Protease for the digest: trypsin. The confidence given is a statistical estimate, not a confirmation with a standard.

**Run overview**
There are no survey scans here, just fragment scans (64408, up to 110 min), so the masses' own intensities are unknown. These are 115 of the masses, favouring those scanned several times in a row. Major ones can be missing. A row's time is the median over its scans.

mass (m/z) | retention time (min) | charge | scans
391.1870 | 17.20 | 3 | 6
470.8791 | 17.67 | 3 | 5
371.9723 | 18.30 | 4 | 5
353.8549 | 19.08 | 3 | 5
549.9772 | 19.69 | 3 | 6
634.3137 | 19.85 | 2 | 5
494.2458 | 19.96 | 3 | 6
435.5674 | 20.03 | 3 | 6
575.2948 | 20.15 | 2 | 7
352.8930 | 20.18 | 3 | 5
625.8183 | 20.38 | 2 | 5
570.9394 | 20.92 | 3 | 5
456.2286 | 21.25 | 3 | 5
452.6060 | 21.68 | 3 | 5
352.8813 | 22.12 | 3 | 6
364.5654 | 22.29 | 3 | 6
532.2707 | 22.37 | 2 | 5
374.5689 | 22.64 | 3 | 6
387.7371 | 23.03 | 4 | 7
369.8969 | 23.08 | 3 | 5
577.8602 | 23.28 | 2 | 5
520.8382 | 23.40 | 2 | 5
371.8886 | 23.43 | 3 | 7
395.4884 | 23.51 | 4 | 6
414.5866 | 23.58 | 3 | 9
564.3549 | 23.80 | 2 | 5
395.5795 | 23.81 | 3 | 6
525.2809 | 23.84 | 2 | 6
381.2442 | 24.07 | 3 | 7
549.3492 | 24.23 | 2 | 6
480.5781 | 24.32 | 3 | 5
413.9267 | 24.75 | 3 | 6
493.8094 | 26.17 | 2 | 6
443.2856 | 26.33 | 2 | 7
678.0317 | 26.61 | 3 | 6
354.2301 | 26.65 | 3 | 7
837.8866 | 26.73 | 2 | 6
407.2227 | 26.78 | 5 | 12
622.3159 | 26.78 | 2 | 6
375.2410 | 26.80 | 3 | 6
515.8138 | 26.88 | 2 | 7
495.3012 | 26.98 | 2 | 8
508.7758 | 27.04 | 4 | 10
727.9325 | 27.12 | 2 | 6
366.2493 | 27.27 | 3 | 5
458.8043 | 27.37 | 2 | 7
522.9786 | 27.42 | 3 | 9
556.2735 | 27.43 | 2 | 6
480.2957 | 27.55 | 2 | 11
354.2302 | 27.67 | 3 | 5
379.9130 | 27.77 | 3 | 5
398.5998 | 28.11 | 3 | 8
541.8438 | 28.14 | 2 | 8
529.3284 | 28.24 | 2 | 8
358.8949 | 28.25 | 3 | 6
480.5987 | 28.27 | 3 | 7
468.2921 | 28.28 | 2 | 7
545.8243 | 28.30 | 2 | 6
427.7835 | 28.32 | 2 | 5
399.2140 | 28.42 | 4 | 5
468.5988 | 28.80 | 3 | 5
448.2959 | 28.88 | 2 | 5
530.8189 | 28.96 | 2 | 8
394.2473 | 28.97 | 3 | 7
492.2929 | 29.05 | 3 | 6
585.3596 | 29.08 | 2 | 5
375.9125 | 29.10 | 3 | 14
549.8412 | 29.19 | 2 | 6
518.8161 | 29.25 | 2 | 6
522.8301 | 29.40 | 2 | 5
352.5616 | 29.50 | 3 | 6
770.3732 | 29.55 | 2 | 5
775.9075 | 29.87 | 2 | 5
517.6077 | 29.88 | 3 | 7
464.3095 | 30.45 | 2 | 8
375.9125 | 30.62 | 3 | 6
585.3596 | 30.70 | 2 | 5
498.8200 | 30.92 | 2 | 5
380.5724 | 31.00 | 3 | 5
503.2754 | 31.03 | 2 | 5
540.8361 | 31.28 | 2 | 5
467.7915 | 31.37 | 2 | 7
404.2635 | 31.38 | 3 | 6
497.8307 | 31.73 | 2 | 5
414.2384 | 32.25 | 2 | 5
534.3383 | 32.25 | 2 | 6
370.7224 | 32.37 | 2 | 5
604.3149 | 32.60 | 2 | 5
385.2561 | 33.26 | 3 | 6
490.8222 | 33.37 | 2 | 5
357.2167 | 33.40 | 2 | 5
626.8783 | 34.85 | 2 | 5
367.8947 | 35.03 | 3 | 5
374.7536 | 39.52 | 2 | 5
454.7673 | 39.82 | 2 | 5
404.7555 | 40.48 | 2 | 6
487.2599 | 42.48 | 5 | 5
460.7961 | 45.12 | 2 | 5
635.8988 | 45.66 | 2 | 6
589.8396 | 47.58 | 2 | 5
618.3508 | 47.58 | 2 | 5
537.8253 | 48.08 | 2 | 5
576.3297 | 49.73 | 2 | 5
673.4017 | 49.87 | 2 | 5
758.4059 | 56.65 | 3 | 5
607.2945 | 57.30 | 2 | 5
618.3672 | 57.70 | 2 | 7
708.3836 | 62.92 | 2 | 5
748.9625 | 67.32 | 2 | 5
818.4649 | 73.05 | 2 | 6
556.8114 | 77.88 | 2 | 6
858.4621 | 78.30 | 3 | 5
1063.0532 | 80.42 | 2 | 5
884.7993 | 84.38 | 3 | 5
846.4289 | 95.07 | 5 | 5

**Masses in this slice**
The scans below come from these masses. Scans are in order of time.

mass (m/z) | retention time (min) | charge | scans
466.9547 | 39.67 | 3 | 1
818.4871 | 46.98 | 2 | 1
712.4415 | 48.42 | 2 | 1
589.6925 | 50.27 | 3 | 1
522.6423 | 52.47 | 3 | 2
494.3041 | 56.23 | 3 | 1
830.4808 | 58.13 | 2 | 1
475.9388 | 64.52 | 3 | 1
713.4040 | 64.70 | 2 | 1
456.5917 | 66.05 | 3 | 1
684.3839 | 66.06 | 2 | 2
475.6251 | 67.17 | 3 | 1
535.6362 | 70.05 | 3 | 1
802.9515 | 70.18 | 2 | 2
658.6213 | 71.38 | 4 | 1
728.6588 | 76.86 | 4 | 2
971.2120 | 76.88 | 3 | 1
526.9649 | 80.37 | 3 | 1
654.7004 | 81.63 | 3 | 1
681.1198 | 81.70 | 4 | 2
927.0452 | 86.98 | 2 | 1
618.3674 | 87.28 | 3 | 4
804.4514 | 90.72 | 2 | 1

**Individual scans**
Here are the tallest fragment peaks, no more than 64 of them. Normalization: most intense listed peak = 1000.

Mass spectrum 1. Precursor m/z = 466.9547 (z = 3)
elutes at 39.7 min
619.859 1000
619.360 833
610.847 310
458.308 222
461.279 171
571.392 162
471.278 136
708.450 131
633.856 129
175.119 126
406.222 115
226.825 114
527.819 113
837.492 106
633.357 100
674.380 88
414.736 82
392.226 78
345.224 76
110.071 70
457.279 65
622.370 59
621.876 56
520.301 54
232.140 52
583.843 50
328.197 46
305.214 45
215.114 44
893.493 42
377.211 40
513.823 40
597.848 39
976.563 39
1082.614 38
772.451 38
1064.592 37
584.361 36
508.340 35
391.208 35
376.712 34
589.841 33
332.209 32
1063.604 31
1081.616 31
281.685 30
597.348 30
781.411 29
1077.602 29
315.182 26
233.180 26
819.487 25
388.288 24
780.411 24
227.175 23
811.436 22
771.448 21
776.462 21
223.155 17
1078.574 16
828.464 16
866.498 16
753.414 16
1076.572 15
Candidates:
* [TMTpro]-TREHILLGR (near certain)
Assignments: 110.071 imm. H; 175.119 y1+; 215.114 y2-NH3+; 232.140 y2+; 281.685 b2++; 305.214 cleaved tag; 328.197 y3-NH3+; 345.224 y3+; 406.222 b4-NH3++; 414.736 b4++; 458.308 y4+; 461.279 p-NH3+++; 471.278 b5++; 527.819 b6++; 571.392 y5+; 584.361 b7++; 674.380 b3-NH3+; 708.450 y6+; 811.436 b4-NH3+; 819.487 y7-H2O+; 828.464 b4+; 837.492 y7+; 976.563 y8-NH3+

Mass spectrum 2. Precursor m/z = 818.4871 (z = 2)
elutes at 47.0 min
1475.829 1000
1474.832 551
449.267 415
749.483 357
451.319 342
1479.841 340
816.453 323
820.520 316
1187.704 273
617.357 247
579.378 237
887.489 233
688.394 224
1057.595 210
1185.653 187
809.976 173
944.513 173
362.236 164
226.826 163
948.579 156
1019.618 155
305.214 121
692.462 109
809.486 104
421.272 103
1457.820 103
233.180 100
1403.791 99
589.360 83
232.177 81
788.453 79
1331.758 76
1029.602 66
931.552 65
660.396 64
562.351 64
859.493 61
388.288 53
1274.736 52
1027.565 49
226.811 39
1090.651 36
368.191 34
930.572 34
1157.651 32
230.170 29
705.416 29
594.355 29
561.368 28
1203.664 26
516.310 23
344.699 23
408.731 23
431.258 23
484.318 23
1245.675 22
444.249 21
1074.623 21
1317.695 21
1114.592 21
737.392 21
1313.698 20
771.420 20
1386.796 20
Candidates:
* [TMTpro]-GSPAAQAGLQK[TMTpro] (near certain)
Assignments: 305.214 cleaved tag; 362.236 b1+; 368.191 PAAQ internal; 421.272 a2+; 431.258 b2-H2O+; 449.267 b2+; 451.319 y1+; 561.368 y2-H2O+; 562.351 y2-NH3+; 579.378 y2+; 589.360 a4+; 594.355 y9++; 617.357 b4+; 660.396 a5+; 688.394 b5+; 692.462 y3+; 749.483 y4+; 788.453 a6+; 809.486 p-H2O++; 809.976 p-NH3++; 816.453 b6+; 820.520 y5+; 859.493 a7+; 887.489 b7+; 931.552 y6-NH3+; 944.513 b8+; 948.579 y6+; 1019.618 y7+; 1029.602 a9+; 1057.595 b9+; 1090.651 y8+; 1157.651 a10+; 1185.653 b10+; 1187.704 y9+; 1274.736 y10+

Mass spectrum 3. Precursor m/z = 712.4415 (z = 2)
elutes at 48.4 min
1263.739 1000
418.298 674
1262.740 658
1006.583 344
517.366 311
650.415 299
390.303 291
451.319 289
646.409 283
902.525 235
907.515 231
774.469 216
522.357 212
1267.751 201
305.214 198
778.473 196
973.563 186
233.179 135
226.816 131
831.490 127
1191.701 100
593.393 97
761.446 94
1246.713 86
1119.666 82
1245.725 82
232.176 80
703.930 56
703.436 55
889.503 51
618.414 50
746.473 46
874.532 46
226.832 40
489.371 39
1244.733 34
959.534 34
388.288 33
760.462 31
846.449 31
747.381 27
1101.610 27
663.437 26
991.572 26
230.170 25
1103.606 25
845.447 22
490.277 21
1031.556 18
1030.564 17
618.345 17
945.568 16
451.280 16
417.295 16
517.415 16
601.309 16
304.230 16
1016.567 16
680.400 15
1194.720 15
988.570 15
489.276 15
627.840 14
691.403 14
Candidates:
* [TMTpro]-IVEQGAAK[TMTpro] (near certain)
Assignments: 305.214 cleaved tag; 390.303 a1+; 418.298 b1+; 451.319 y1+; 489.371 a2+; 517.366 b2+; 522.357 y2+; 593.393 y3+; 618.414 a3+; 646.409 b3+; 650.415 y4+; 703.436 p-H2O++; 703.930 p-NH3++; 746.473 a4+; 761.446 y5-NH3+; 774.469 b4+; 778.473 y5+; 831.490 b5+; 874.532 a6+; 889.503 y6-H2O+; 902.525 b6+; 907.515 y6+; 945.568 a7+; 973.563 b7+; 988.570 y7-H2O+; 1006.583 y7+

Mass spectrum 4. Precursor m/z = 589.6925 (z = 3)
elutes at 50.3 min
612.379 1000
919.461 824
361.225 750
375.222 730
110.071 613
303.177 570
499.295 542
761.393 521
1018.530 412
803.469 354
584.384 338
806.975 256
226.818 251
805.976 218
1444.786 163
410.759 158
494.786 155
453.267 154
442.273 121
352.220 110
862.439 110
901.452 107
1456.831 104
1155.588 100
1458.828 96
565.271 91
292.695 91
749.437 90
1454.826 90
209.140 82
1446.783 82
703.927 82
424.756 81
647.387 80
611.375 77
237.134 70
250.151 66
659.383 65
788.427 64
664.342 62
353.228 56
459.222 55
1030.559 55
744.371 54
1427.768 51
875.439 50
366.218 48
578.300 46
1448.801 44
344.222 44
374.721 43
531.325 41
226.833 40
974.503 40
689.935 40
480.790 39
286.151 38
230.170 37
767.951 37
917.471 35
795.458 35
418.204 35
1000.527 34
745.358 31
Candidates:
* [TMTpro]-K[TMTpro]LEEQGLVSR (very likely)
Assignments: 361.225 y3+; 531.325 y5+; 647.387 b6++; 659.383 y6+; 703.927 b7++; 788.427 y7+; 917.471 y8+; 1030.559 y9+
Likely also present: [TMTpro]-HGIHVGTPVFDGAR (3+, m/z 589.66): 303.177 y3+; 418.204 y4+; 499.295 b2+; 565.271 y5+; 612.379 b3+; 664.342 y6+; 749.437 b4+; 761.393 y7+; 862.439 y8+; 919.461 y9+; 1018.530 y10+; 1155.588 y11+

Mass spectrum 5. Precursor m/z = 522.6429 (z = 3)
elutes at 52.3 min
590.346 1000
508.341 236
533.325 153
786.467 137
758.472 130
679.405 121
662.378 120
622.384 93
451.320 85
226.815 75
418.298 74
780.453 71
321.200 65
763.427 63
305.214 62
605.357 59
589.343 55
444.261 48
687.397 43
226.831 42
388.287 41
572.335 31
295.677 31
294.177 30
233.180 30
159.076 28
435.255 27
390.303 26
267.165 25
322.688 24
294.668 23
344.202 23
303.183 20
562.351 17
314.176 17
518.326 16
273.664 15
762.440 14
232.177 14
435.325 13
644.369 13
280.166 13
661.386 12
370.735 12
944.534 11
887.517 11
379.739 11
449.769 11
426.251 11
Candidates:
* [TMTpro]-LDGPVTGNGK[TMTpro] (near certain)
Assignments: 159.076 TG internal; 303.183 y3-NH3++; 305.214 cleaved tag; 390.303 a1+; 418.298 b1+; 451.320 y1+; 508.341 y2+; 533.325 b2+; 562.351 a3+; 572.335 b3-H2O+; 590.346 b3+; 605.357 y3-NH3+; 622.384 y3+; 662.378 y4-NH3+; 679.405 y4+; 687.397 b4+; 758.472 a5+; 762.440 y5-H2O+; 763.427 y5-NH3+; 780.453 y5+; 786.467 b5+; 887.517 b6+; 944.534 b7+

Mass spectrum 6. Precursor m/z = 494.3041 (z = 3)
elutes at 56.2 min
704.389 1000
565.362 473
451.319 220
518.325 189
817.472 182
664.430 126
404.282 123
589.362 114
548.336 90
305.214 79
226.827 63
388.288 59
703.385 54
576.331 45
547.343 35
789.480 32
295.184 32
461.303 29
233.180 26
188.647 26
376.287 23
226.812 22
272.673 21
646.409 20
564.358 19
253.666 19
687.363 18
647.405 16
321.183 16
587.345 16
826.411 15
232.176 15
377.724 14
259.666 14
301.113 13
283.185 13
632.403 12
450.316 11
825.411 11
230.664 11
Candidates:
* [TMTpro]-VNADIVNK[TMTpro] (near certain)
Assignments: 283.185 y2++; 301.113 NAD internal; 305.214 cleaved tag; 376.287 a1+; 404.282 b1+; 451.319 y1+; 518.325 b2+; 548.336 y2-NH3+; 565.362 y2+; 589.362 b3+; 647.405 y3-NH3+; 664.430 y3+; 687.363 b4-NH3+; 704.389 b4+; 789.480 a5+; 817.472 b5+

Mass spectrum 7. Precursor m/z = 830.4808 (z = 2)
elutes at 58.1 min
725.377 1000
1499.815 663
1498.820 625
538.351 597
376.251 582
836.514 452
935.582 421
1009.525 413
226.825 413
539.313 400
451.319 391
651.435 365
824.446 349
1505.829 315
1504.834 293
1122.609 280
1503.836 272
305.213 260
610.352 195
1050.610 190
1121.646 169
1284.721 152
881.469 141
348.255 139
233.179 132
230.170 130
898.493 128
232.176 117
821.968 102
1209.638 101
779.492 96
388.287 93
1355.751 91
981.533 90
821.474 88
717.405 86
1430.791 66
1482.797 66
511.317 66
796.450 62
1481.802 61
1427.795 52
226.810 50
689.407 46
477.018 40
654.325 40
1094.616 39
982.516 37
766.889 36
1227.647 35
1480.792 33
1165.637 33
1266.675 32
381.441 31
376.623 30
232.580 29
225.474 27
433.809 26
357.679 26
Candidates:
* [TMTpro]-AYADVGQISK[TMTpro] (near certain)
Assignments: 305.213 cleaved tag; 348.255 a1+; 376.251 b1+; 451.319 y1+; 511.317 a2+; 538.351 y2+; 539.313 b2+; 610.352 b3+; 651.435 y3+; 725.377 b4+; 779.492 y4+; 796.450 a5+; 821.474 p-H2O++; 821.968 p-NH3++; 824.446 b5+; 836.514 y5+; 881.469 b6+; 935.582 y6+; 981.533 a7+; 1009.525 b7+; 1050.610 y7+; 1094.616 a8+; 1121.646 y8+; 1122.609 b8+; 1209.638 b9+; 1284.721 y9+

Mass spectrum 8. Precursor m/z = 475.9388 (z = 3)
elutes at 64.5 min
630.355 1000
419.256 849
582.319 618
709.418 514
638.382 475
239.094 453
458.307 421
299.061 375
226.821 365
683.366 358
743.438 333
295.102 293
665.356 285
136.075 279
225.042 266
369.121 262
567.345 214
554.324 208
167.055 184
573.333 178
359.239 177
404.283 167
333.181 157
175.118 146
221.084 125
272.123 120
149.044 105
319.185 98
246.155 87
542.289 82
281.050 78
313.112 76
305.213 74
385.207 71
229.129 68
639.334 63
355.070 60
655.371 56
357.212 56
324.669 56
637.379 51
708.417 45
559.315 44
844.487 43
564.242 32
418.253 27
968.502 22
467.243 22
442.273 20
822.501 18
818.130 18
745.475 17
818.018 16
Candidates:
* [TMTpro]-NYTIGDVIAR (near certain)
Assignments: 136.075 imm. Y; 175.118 y1+; 229.129 y2-NH3+; 246.155 y2+; 272.123 GDV internal; 305.213 cleaved tag; 359.239 y3+; 385.207 IGDV internal; 419.256 b1+; 458.307 y4+; 554.324 a2+; 573.333 y5+; 582.319 b2+; 630.355 y6+; 655.371 a3+; 665.356 b3-H2O+; 683.366 b3+; 743.438 y7+; 844.487 y8+; 968.502 b6+

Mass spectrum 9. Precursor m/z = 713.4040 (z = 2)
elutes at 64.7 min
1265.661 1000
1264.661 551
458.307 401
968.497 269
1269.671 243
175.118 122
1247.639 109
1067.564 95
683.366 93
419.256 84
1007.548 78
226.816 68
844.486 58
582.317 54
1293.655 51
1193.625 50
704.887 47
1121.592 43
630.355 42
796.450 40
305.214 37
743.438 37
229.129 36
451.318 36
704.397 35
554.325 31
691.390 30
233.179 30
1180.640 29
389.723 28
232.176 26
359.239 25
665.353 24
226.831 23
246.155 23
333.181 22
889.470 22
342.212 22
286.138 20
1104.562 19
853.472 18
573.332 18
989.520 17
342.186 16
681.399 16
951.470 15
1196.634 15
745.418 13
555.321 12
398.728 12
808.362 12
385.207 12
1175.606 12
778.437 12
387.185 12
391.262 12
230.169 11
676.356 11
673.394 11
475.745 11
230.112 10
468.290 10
The same neutral mass as scan 8, in a different charge state and at about the same time. The peaks in common include that scan's y1+, y2+, y3+, y4+, y5+, y6+, y7+ and y8+.
Candidates:
* [TMTpro]-NYTIGDVIAR (near certain)
Assignments: 175.118 y1+; 229.129 y2-NH3+; 246.155 y2+; 286.138 IGD internal; 305.214 cleaved tag; 342.212 y3-NH3+; 359.239 y3+; 385.207 IGDV internal; 387.185 TIGD internal; 391.262 a1+; 419.256 b1+; 458.307 y4+; 554.325 a2+; 555.321 y5-H2O+; 573.332 y5+; 582.317 b2+; 630.355 y6+; 665.353 b3-H2O+; 683.366 b3+; 704.397 p-H2O++; 704.887 p-NH3++; 743.438 y7+; 778.437 b4-H2O+; 796.450 b4+; 844.486 y8+; 853.472 b5+; 951.470 b6-NH3+; 968.497 b6+; 1007.548 y9+; 1067.564 b7+; 1180.640 b8+

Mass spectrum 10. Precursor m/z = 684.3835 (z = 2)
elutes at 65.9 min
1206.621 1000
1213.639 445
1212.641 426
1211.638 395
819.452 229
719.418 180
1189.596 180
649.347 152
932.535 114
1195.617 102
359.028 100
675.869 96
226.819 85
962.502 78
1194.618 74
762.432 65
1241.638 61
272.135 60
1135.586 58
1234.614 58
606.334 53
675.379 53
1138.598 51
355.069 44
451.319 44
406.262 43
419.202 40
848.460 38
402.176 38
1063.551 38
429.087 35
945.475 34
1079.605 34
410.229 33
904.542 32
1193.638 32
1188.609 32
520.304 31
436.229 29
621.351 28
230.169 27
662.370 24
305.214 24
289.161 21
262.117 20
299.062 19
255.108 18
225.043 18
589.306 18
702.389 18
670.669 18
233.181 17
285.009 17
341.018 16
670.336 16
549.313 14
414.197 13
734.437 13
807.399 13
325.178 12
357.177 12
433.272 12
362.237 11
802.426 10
Candidates:
* [TMTpro]-TNELGLFNR (likely)
* [TMTpro]-TNELGIFNR (long shot)
Mass alone cannot separate the I and L versions.
Assignments (top candidate): 272.135 y2-NH3+; 289.161 y2+; 305.214 cleaved tag; 357.177 NEL internal; 406.262 b1+; 414.197 NELG internal; 419.202 y3-NH3+; 436.229 y3+; 520.304 b2+; 549.313 y4+; 589.306 y5-NH3+; 606.334 y5+; 621.351 a3+; 649.347 b3+; 675.379 p-H2O++; 675.869 p-NH3++; 702.389 y6-NH3+; 719.418 y6+; 734.437 a4+; 762.432 b4+; 802.426 b5-NH3+; 819.452 b5+; 848.460 y7+; 904.542 a6+; 932.535 b6+; 945.475 y8-NH3+; 962.502 y8+; 1079.605 b7+; 1193.638 b8+

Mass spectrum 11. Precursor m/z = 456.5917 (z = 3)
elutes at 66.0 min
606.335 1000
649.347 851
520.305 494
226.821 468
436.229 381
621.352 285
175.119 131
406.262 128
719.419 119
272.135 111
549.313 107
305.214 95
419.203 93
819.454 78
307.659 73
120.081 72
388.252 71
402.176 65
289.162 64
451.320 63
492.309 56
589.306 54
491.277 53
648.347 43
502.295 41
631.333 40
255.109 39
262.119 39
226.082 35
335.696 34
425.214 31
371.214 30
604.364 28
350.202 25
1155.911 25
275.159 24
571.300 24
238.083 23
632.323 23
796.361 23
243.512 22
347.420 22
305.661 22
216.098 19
Candidates:
* [TMTpro]-TNELGLFNR (likely)
* [TMTpro]-TNELGIFNR (long shot)
Mass alone cannot separate the I and L versions.
Assignments (top candidate): 120.081 imm. F; 175.119 y1+; 262.119 FN internal; 272.135 y2-NH3+; 275.159 y4++; 289.162 y2+; 305.214 cleaved tag; 406.262 b1+; 419.203 y3-NH3+; 436.229 y3+; 492.309 a2+; 502.295 b2-H2O+; 520.305 b2+; 549.313 y4+; 589.306 y5-NH3+; 606.335 y5+; 621.352 a3+; 631.333 b3-H2O+; 632.323 b3-NH3+; 649.347 b3+; 719.419 y6+; 819.454 b5+

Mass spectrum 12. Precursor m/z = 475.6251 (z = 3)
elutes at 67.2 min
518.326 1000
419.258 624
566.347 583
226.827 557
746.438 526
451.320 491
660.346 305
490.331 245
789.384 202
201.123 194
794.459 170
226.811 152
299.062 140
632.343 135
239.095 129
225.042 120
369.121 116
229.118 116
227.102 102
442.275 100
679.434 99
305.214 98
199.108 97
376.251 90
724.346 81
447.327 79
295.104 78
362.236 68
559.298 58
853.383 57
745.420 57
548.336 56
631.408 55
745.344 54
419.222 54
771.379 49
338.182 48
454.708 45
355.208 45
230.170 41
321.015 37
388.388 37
Candidates:
* [TMTpro]-NVLDLDK[TMTpro] (near certain)
Assignments: 201.123 LD-CO internal; 229.118 LD internal; 305.214 cleaved tag; 419.258 b1+; 451.320 y1+; 490.331 a2+; 518.326 b2+; 548.336 y2-H2O+; 566.347 y2+; 631.408 b3+; 679.434 y3+; 746.438 b4+; 794.459 y4+

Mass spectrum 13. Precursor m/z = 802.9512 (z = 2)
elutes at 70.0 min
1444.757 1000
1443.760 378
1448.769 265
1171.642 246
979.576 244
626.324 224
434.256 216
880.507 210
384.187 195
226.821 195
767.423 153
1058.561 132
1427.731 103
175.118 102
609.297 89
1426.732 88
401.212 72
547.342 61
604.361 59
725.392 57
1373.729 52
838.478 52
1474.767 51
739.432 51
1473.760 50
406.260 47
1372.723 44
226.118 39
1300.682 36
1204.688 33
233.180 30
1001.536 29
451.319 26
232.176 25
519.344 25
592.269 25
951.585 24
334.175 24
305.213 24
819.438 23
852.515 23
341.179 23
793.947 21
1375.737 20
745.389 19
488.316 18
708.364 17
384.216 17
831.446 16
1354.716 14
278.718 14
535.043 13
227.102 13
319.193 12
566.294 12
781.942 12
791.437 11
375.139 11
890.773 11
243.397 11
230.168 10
Candidates:
* [TMTpro]-ELGYLVPQPER (near certain)
Assignments: 175.118 y1+; 226.118 PQ internal; 227.102 PE internal; 305.213 cleaved tag; 334.175 LGY internal; 384.187 y3-NH3+; 401.212 y3+; 406.260 a1+; 434.256 b1+; 519.344 a2+; 547.342 b2+; 604.361 b3+; 609.297 y5-NH3+; 626.324 y5+; 708.364 y6-NH3+; 725.392 y6+; 739.432 a4+; 767.423 b4+; 793.947 p-H2O++; 838.478 y7+; 852.515 a5+; 880.507 b5+; 951.585 a6+; 979.576 b6+; 1001.536 y8+; 1058.561 y9+; 1171.642 y10+; 1204.688 b8+

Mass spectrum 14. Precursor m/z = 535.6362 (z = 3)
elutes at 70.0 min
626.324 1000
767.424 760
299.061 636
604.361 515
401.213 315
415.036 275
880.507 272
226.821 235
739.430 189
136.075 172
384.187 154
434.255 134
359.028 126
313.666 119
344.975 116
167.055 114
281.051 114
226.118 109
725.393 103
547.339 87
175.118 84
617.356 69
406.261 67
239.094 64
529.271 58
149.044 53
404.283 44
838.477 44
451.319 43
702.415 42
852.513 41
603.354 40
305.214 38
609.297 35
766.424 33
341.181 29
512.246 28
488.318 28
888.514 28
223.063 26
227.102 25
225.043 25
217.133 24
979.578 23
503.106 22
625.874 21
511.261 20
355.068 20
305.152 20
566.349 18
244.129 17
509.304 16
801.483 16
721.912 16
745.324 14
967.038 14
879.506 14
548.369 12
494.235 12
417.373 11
The same neutral mass as scan 13, in a different charge state and at about the same time. Shared peaks include that scan's b4+, b5+, b6+, y1+, y3+, y5+, y6+ and y7+.
Candidates:
* [TMTpro]-ELGYLVPQPER (near certain)
Assignments: 136.075 imm. Y; 175.118 y1+; 226.118 PQ internal; 227.102 PE internal; 305.152 y5-NH3++; 305.214 cleaved tag; 313.666 y5++; 384.187 y3-NH3+; 401.213 y3+; 406.261 a1+; 434.255 b1+; 511.261 y4-H2O+; 512.246 y4-NH3+; 529.271 y4+; 547.339 b2+; 604.361 b3+; 609.297 y5-NH3+; 626.324 y5+; 725.393 y6+; 739.430 a4+; 767.424 b4+; 838.477 y7+; 852.513 a5+; 880.507 b5+; 979.578 b6+

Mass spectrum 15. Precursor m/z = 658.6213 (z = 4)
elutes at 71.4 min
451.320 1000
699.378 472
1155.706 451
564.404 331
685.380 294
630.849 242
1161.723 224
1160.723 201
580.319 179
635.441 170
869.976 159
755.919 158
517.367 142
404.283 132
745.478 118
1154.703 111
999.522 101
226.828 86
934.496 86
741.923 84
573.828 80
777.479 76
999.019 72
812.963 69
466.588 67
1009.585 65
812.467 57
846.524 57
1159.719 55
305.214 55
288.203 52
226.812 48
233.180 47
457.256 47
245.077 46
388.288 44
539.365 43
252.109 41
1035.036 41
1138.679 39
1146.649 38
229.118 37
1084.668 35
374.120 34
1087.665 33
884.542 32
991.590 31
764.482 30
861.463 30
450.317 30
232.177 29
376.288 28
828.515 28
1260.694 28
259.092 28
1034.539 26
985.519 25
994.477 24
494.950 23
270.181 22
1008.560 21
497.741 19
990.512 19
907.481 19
Candidates:
* [TMTpro]-VIIDTYHNHILDEEAIK[TMTpro] (near certain)
Assignments: 229.118 ID internal; 245.077 DE internal; 252.109 HN internal; 259.092 EE internal; 305.214 cleaved tag; 374.120 DEE internal; 376.288 a1+; 404.283 b1+; 451.320 y1+; 466.588 b9+++; 517.367 b2+; 564.404 y2+; 573.828 b7++; 580.319 b12+++; 630.849 b8++; 635.441 y3+; 699.378 b9++; 745.478 b4+; 755.919 b10++; 764.482 y4+; 812.467 b11++; 812.963 b11++ isotope; 828.515 b5-H2O+; 846.524 b5+; 861.463 b12-NH3++; 869.976 b12++; 934.496 b13++; 990.512 b14-NH3++; 999.019 b14++; 999.522 b14++ isotope; 1008.560 y6+; 1009.585 b6+; 1034.539 b15++; 1035.036 b15++ isotope; 1146.649 b7+; 1260.694 b8+

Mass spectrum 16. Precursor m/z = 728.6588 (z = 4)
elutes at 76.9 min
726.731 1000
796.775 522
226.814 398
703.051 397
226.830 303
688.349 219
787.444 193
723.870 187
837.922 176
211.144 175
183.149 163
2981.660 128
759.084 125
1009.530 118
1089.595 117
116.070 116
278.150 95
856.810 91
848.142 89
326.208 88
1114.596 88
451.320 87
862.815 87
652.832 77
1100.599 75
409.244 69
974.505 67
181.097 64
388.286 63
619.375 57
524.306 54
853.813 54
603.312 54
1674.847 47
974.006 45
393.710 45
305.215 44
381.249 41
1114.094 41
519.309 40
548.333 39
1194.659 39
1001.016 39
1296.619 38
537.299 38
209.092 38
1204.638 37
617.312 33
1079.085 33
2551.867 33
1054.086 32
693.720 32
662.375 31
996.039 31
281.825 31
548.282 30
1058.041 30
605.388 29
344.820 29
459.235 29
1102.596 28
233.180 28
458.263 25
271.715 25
Candidates:
* [TMTpro]-VDRPTAEC[Carbamidomethyl]AAALDK[TMTpro]APLPTPLP (near certain)
Assignments: 116.070 y1+; 211.144 y2-H2O+; 305.215 cleaved tag; 326.208 y3+; 409.244 y4-H2O+; 519.309 b2+; 524.306 y5+; 537.299 b7++; 548.333 DK[TMTpro] internal; 617.312 b8++; 619.375 y6-H2O+; 652.832 b9++; 688.349 b10++; 703.051 b14+++; 723.870 b11++; 726.731 b15+++; 759.084 b16+++; 796.775 b17+++; 837.922 b13++; 862.815 b19+++; 1054.086 b14++; 1089.595 b15++; 1194.659 b17++; 1674.847 b13+

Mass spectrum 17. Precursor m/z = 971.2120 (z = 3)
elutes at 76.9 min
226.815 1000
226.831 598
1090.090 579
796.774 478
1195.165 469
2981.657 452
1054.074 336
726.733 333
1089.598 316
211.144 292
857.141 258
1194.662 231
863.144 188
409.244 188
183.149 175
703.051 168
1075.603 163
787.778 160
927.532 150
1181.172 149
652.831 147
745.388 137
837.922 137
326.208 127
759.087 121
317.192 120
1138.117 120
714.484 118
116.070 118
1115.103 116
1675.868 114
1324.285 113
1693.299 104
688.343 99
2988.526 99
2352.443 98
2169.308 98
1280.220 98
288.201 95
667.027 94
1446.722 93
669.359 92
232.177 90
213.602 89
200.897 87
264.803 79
Same neutral mass as scan 16, at another charge and at about the same time. Recurring here: that scan's b9++, b10++, b13++, b14++, b15++, b17++, y1+ and y3+.
Candidates:
* [TMTpro]-VDRPTAEC[Carbamidomethyl]AAALDK[TMTpro]APLPTPLP (very likely)
Assignments: 116.070 y1+; 211.144 y2-H2O+; 326.208 y3+; 409.244 y4-H2O+; 652.831 b9++; 688.343 b10++; 714.484 K[TMTpro]APL internal; 837.922 b13++; 1054.074 b14++; 1089.598 b15++; 1090.090 b15++ isotope; 1138.117 b16++; 1194.662 b17++; 1195.165 b17++ isotope; 1446.722 b11+

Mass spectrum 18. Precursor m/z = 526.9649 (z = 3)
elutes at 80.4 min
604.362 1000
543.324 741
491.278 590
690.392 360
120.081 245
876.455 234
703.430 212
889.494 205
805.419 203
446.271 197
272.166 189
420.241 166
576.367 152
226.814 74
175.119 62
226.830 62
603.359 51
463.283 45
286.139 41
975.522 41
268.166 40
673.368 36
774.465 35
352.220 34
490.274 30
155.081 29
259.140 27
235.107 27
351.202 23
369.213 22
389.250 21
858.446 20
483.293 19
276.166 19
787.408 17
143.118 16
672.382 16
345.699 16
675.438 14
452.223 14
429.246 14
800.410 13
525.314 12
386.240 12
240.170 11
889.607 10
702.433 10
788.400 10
Candidates:
* [TMTpro]-DALVADFPGLTR (near certain)
Assignments: 120.081 imm. F; 155.081 PG internal; 175.119 y1+; 259.140 y2-NH3+; 268.166 PGL internal; 272.166 y5++; 276.166 y2+; 286.139 VAD internal; 345.699 y6++; 369.213 PGLT internal; 389.250 y3+; 420.241 b1+; 429.246 y4-NH3+; 446.271 y4+; 463.283 a2+; 491.278 b2+; 525.314 y5-H2O+; 543.324 y5+; 576.367 a3+; 604.362 b3+; 672.382 y6-H2O+; 673.368 y6-NH3+; 675.438 a4+; 690.392 y6+; 703.430 b4+; 774.465 b5+; 787.408 y7-H2O+; 805.419 y7+; 858.446 y8-H2O+; 876.455 y8+; 889.494 b6+; 975.522 y9+

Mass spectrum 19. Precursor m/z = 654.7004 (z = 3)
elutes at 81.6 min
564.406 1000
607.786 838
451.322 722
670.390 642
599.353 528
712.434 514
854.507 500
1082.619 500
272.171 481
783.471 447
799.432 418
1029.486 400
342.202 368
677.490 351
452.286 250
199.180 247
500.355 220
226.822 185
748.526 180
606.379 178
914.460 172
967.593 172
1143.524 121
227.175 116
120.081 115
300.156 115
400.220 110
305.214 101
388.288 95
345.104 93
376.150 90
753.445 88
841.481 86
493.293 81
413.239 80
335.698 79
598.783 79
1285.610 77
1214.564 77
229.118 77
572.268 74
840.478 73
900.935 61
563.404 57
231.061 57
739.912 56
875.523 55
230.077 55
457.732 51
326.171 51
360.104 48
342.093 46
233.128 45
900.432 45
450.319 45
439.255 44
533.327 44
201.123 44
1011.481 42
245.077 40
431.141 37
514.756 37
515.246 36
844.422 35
Candidates:
* [TMTpro]-FFAEDDNAAILK[TMTpro] (near certain)
Assignments: 120.081 imm. F; 199.180 IL-CO internal; 227.175 IL internal; 230.077 DN internal; 231.061 DD internal; 245.077 ED internal; 305.214 cleaved tag; 342.093 EDD-H2O internal; 345.104 DDN internal; 360.104 EDD internal; 431.141 AEDD internal; 451.322 y1+; 452.286 b1+; 564.406 y2+; 599.353 b2+; 670.390 b3+; 677.490 y3+; 748.526 y4+; 799.432 b4+; 914.460 b5+; 1011.481 b6-H2O+; 1029.486 b6+; 1143.524 b7+; 1214.564 b8+; 1285.610 b9+

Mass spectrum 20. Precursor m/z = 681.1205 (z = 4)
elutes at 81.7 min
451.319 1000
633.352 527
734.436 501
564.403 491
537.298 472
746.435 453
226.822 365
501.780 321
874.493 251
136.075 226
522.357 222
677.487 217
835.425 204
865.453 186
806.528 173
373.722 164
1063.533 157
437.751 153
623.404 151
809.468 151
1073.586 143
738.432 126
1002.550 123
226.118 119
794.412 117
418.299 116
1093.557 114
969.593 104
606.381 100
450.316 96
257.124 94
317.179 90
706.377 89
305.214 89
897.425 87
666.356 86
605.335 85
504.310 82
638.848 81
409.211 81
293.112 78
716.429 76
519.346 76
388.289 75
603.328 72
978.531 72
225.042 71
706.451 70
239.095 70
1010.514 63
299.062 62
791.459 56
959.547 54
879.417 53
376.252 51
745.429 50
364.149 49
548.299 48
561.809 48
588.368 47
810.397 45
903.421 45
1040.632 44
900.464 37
Candidates:
* [TMTpro]-ITSQPQYTAVENYIADTAK[TMTpro] (near certain)
Assignments: 136.075 imm. Y; 305.214 cleaved tag; 418.299 b1+; 451.319 y1+; 519.346 b2+; 522.357 y2+; 588.368 b3-H2O+; 606.381 b3+; 623.404 y3+; 716.429 b4-H2O+; 734.436 b4+; 738.432 y4+; 791.459 y5-H2O+; 809.468 y5+; 959.547 b6+; 1093.557 y17-NH3++

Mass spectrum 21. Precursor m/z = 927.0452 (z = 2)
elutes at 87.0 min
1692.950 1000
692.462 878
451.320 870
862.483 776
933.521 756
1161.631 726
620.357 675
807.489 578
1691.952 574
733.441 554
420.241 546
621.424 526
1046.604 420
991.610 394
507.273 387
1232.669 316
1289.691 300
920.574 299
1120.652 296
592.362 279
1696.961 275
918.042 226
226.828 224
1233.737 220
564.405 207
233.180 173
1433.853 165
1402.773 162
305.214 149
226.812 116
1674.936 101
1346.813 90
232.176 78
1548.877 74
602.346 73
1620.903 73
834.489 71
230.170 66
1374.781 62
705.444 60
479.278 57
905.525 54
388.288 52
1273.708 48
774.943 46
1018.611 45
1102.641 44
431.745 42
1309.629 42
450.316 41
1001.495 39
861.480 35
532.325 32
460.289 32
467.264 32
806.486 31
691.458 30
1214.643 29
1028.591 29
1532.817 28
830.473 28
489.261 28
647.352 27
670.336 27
Candidates:
* [TMTpro]-DSILEAIDAGIK[TMTpro] (near certain)
Assignments: 305.214 cleaved tag; 420.241 b1+; 451.320 y1+; 479.278 a2+; 489.261 b2-H2O+; 507.273 b2+; 564.405 y2+; 592.362 a3+; 602.346 b3-H2O+; 620.357 b3+; 621.424 y3+; 692.462 y4+; 705.444 a4+; 733.441 b4+; 807.489 y5+; 834.489 a5+; 862.483 b5+; 905.525 a6+; 918.042 p-H2O++; 920.574 y6+; 933.521 b6+; 991.610 y7+; 1018.611 a7+; 1028.591 b7-H2O+; 1046.604 b7+; 1102.641 y8-H2O+; 1120.652 y8+; 1161.631 b8+; 1232.669 b9+; 1233.737 y9+; 1289.691 b10+; 1346.813 y10+; 1374.781 a11+; 1402.773 b11+; 1433.853 y11+

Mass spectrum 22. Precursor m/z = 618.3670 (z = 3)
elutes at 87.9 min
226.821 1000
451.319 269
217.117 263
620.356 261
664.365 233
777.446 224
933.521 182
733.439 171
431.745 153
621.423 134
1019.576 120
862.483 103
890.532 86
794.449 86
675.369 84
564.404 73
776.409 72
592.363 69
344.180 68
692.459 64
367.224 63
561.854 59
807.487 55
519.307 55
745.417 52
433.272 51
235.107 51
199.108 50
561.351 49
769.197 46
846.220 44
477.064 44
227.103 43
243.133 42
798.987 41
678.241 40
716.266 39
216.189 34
The same neutral mass as scan 21, at another charge. The peaks in common include that scan's b4+, b5+, b6+, y1+, y2+, y3+, y4+ and y5+.
Candidates:
* [TMTpro]-DSILEAIDAGIK[TMTpro] (near certain)
Assignments: 451.319 y1+; 564.404 y2+; 592.363 a3+; 620.356 b3+; 621.423 y3+; 692.459 y4+; 733.439 b4+; 807.487 y5+; 862.483 b5+; 933.521 b6+

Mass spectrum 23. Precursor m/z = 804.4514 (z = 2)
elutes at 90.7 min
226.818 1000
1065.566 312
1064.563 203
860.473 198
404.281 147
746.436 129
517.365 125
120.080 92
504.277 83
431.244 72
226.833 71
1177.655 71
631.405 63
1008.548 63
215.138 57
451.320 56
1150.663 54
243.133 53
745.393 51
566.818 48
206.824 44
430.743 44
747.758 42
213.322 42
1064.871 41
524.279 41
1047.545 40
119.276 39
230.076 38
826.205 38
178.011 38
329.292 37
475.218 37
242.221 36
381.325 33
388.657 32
Candidates:
* [TMTpro]-VINDNFGIIEGL (near certain)
Assignments: 120.080 imm. F; 404.281 b1+; 431.244 y4+; 517.365 b2+; 631.405 b3+; 746.436 b4+; 860.473 b5+; 1047.545 b7-NH3+; 1064.563 b7+; 1177.655 b8+

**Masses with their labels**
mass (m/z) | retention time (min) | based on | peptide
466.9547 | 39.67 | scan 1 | [TMTpro]-TREHILLGR
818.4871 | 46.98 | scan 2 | [TMTpro]-GSPAAQAGLQK[TMTpro]
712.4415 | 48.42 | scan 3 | [TMTpro]-IVEQGAAK[TMTpro]
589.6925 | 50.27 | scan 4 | [TMTpro]-K[TMTpro]LEEQGLVSR
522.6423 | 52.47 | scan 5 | [TMTpro]-LDGPVTGNGK[TMTpro]
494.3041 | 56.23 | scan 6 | [TMTpro]-VNADIVNK[TMTpro]
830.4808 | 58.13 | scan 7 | [TMTpro]-AYADVGQISK[TMTpro]
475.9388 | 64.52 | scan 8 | [TMTpro]-NYTIGDVIAR
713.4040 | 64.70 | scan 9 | [TMTpro]-NYTIGDVIAR
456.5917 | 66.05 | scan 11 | [TMTpro]-TNELGLFNR (I or L uncertain)
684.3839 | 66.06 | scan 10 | [TMTpro]-TNELGLFNR (I or L uncertain)
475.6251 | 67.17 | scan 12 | [TMTpro]-NVLDLDK[TMTpro]
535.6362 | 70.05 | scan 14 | [TMTpro]-ELGYLVPQPER
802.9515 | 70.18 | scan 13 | [TMTpro]-ELGYLVPQPER
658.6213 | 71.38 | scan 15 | [TMTpro]-VIIDTYHNHILDEEAIK[TMTpro]
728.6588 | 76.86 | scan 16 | [TMTpro]-VDRPTAEC[Carbamidomethyl]AAALDK[TMTpro]APLPTPLP
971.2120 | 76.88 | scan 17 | [TMTpro]-VDRPTAEC[Carbamidomethyl]AAALDK[TMTpro]APLPTPLP
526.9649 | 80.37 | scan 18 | [TMTpro]-DALVADFPGLTR
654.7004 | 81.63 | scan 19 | [TMTpro]-FFAEDDNAAILK[TMTpro]
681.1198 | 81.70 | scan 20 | [TMTpro]-ITSQPQYTAVENYIADTAK[TMTpro]
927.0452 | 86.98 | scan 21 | [TMTpro]-DSILEAIDAGIK[TMTpro]
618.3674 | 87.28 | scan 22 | [TMTpro]-DSILEAIDAGIK[TMTpro]
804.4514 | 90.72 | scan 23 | [TMTpro]-VINDNFGIIEGL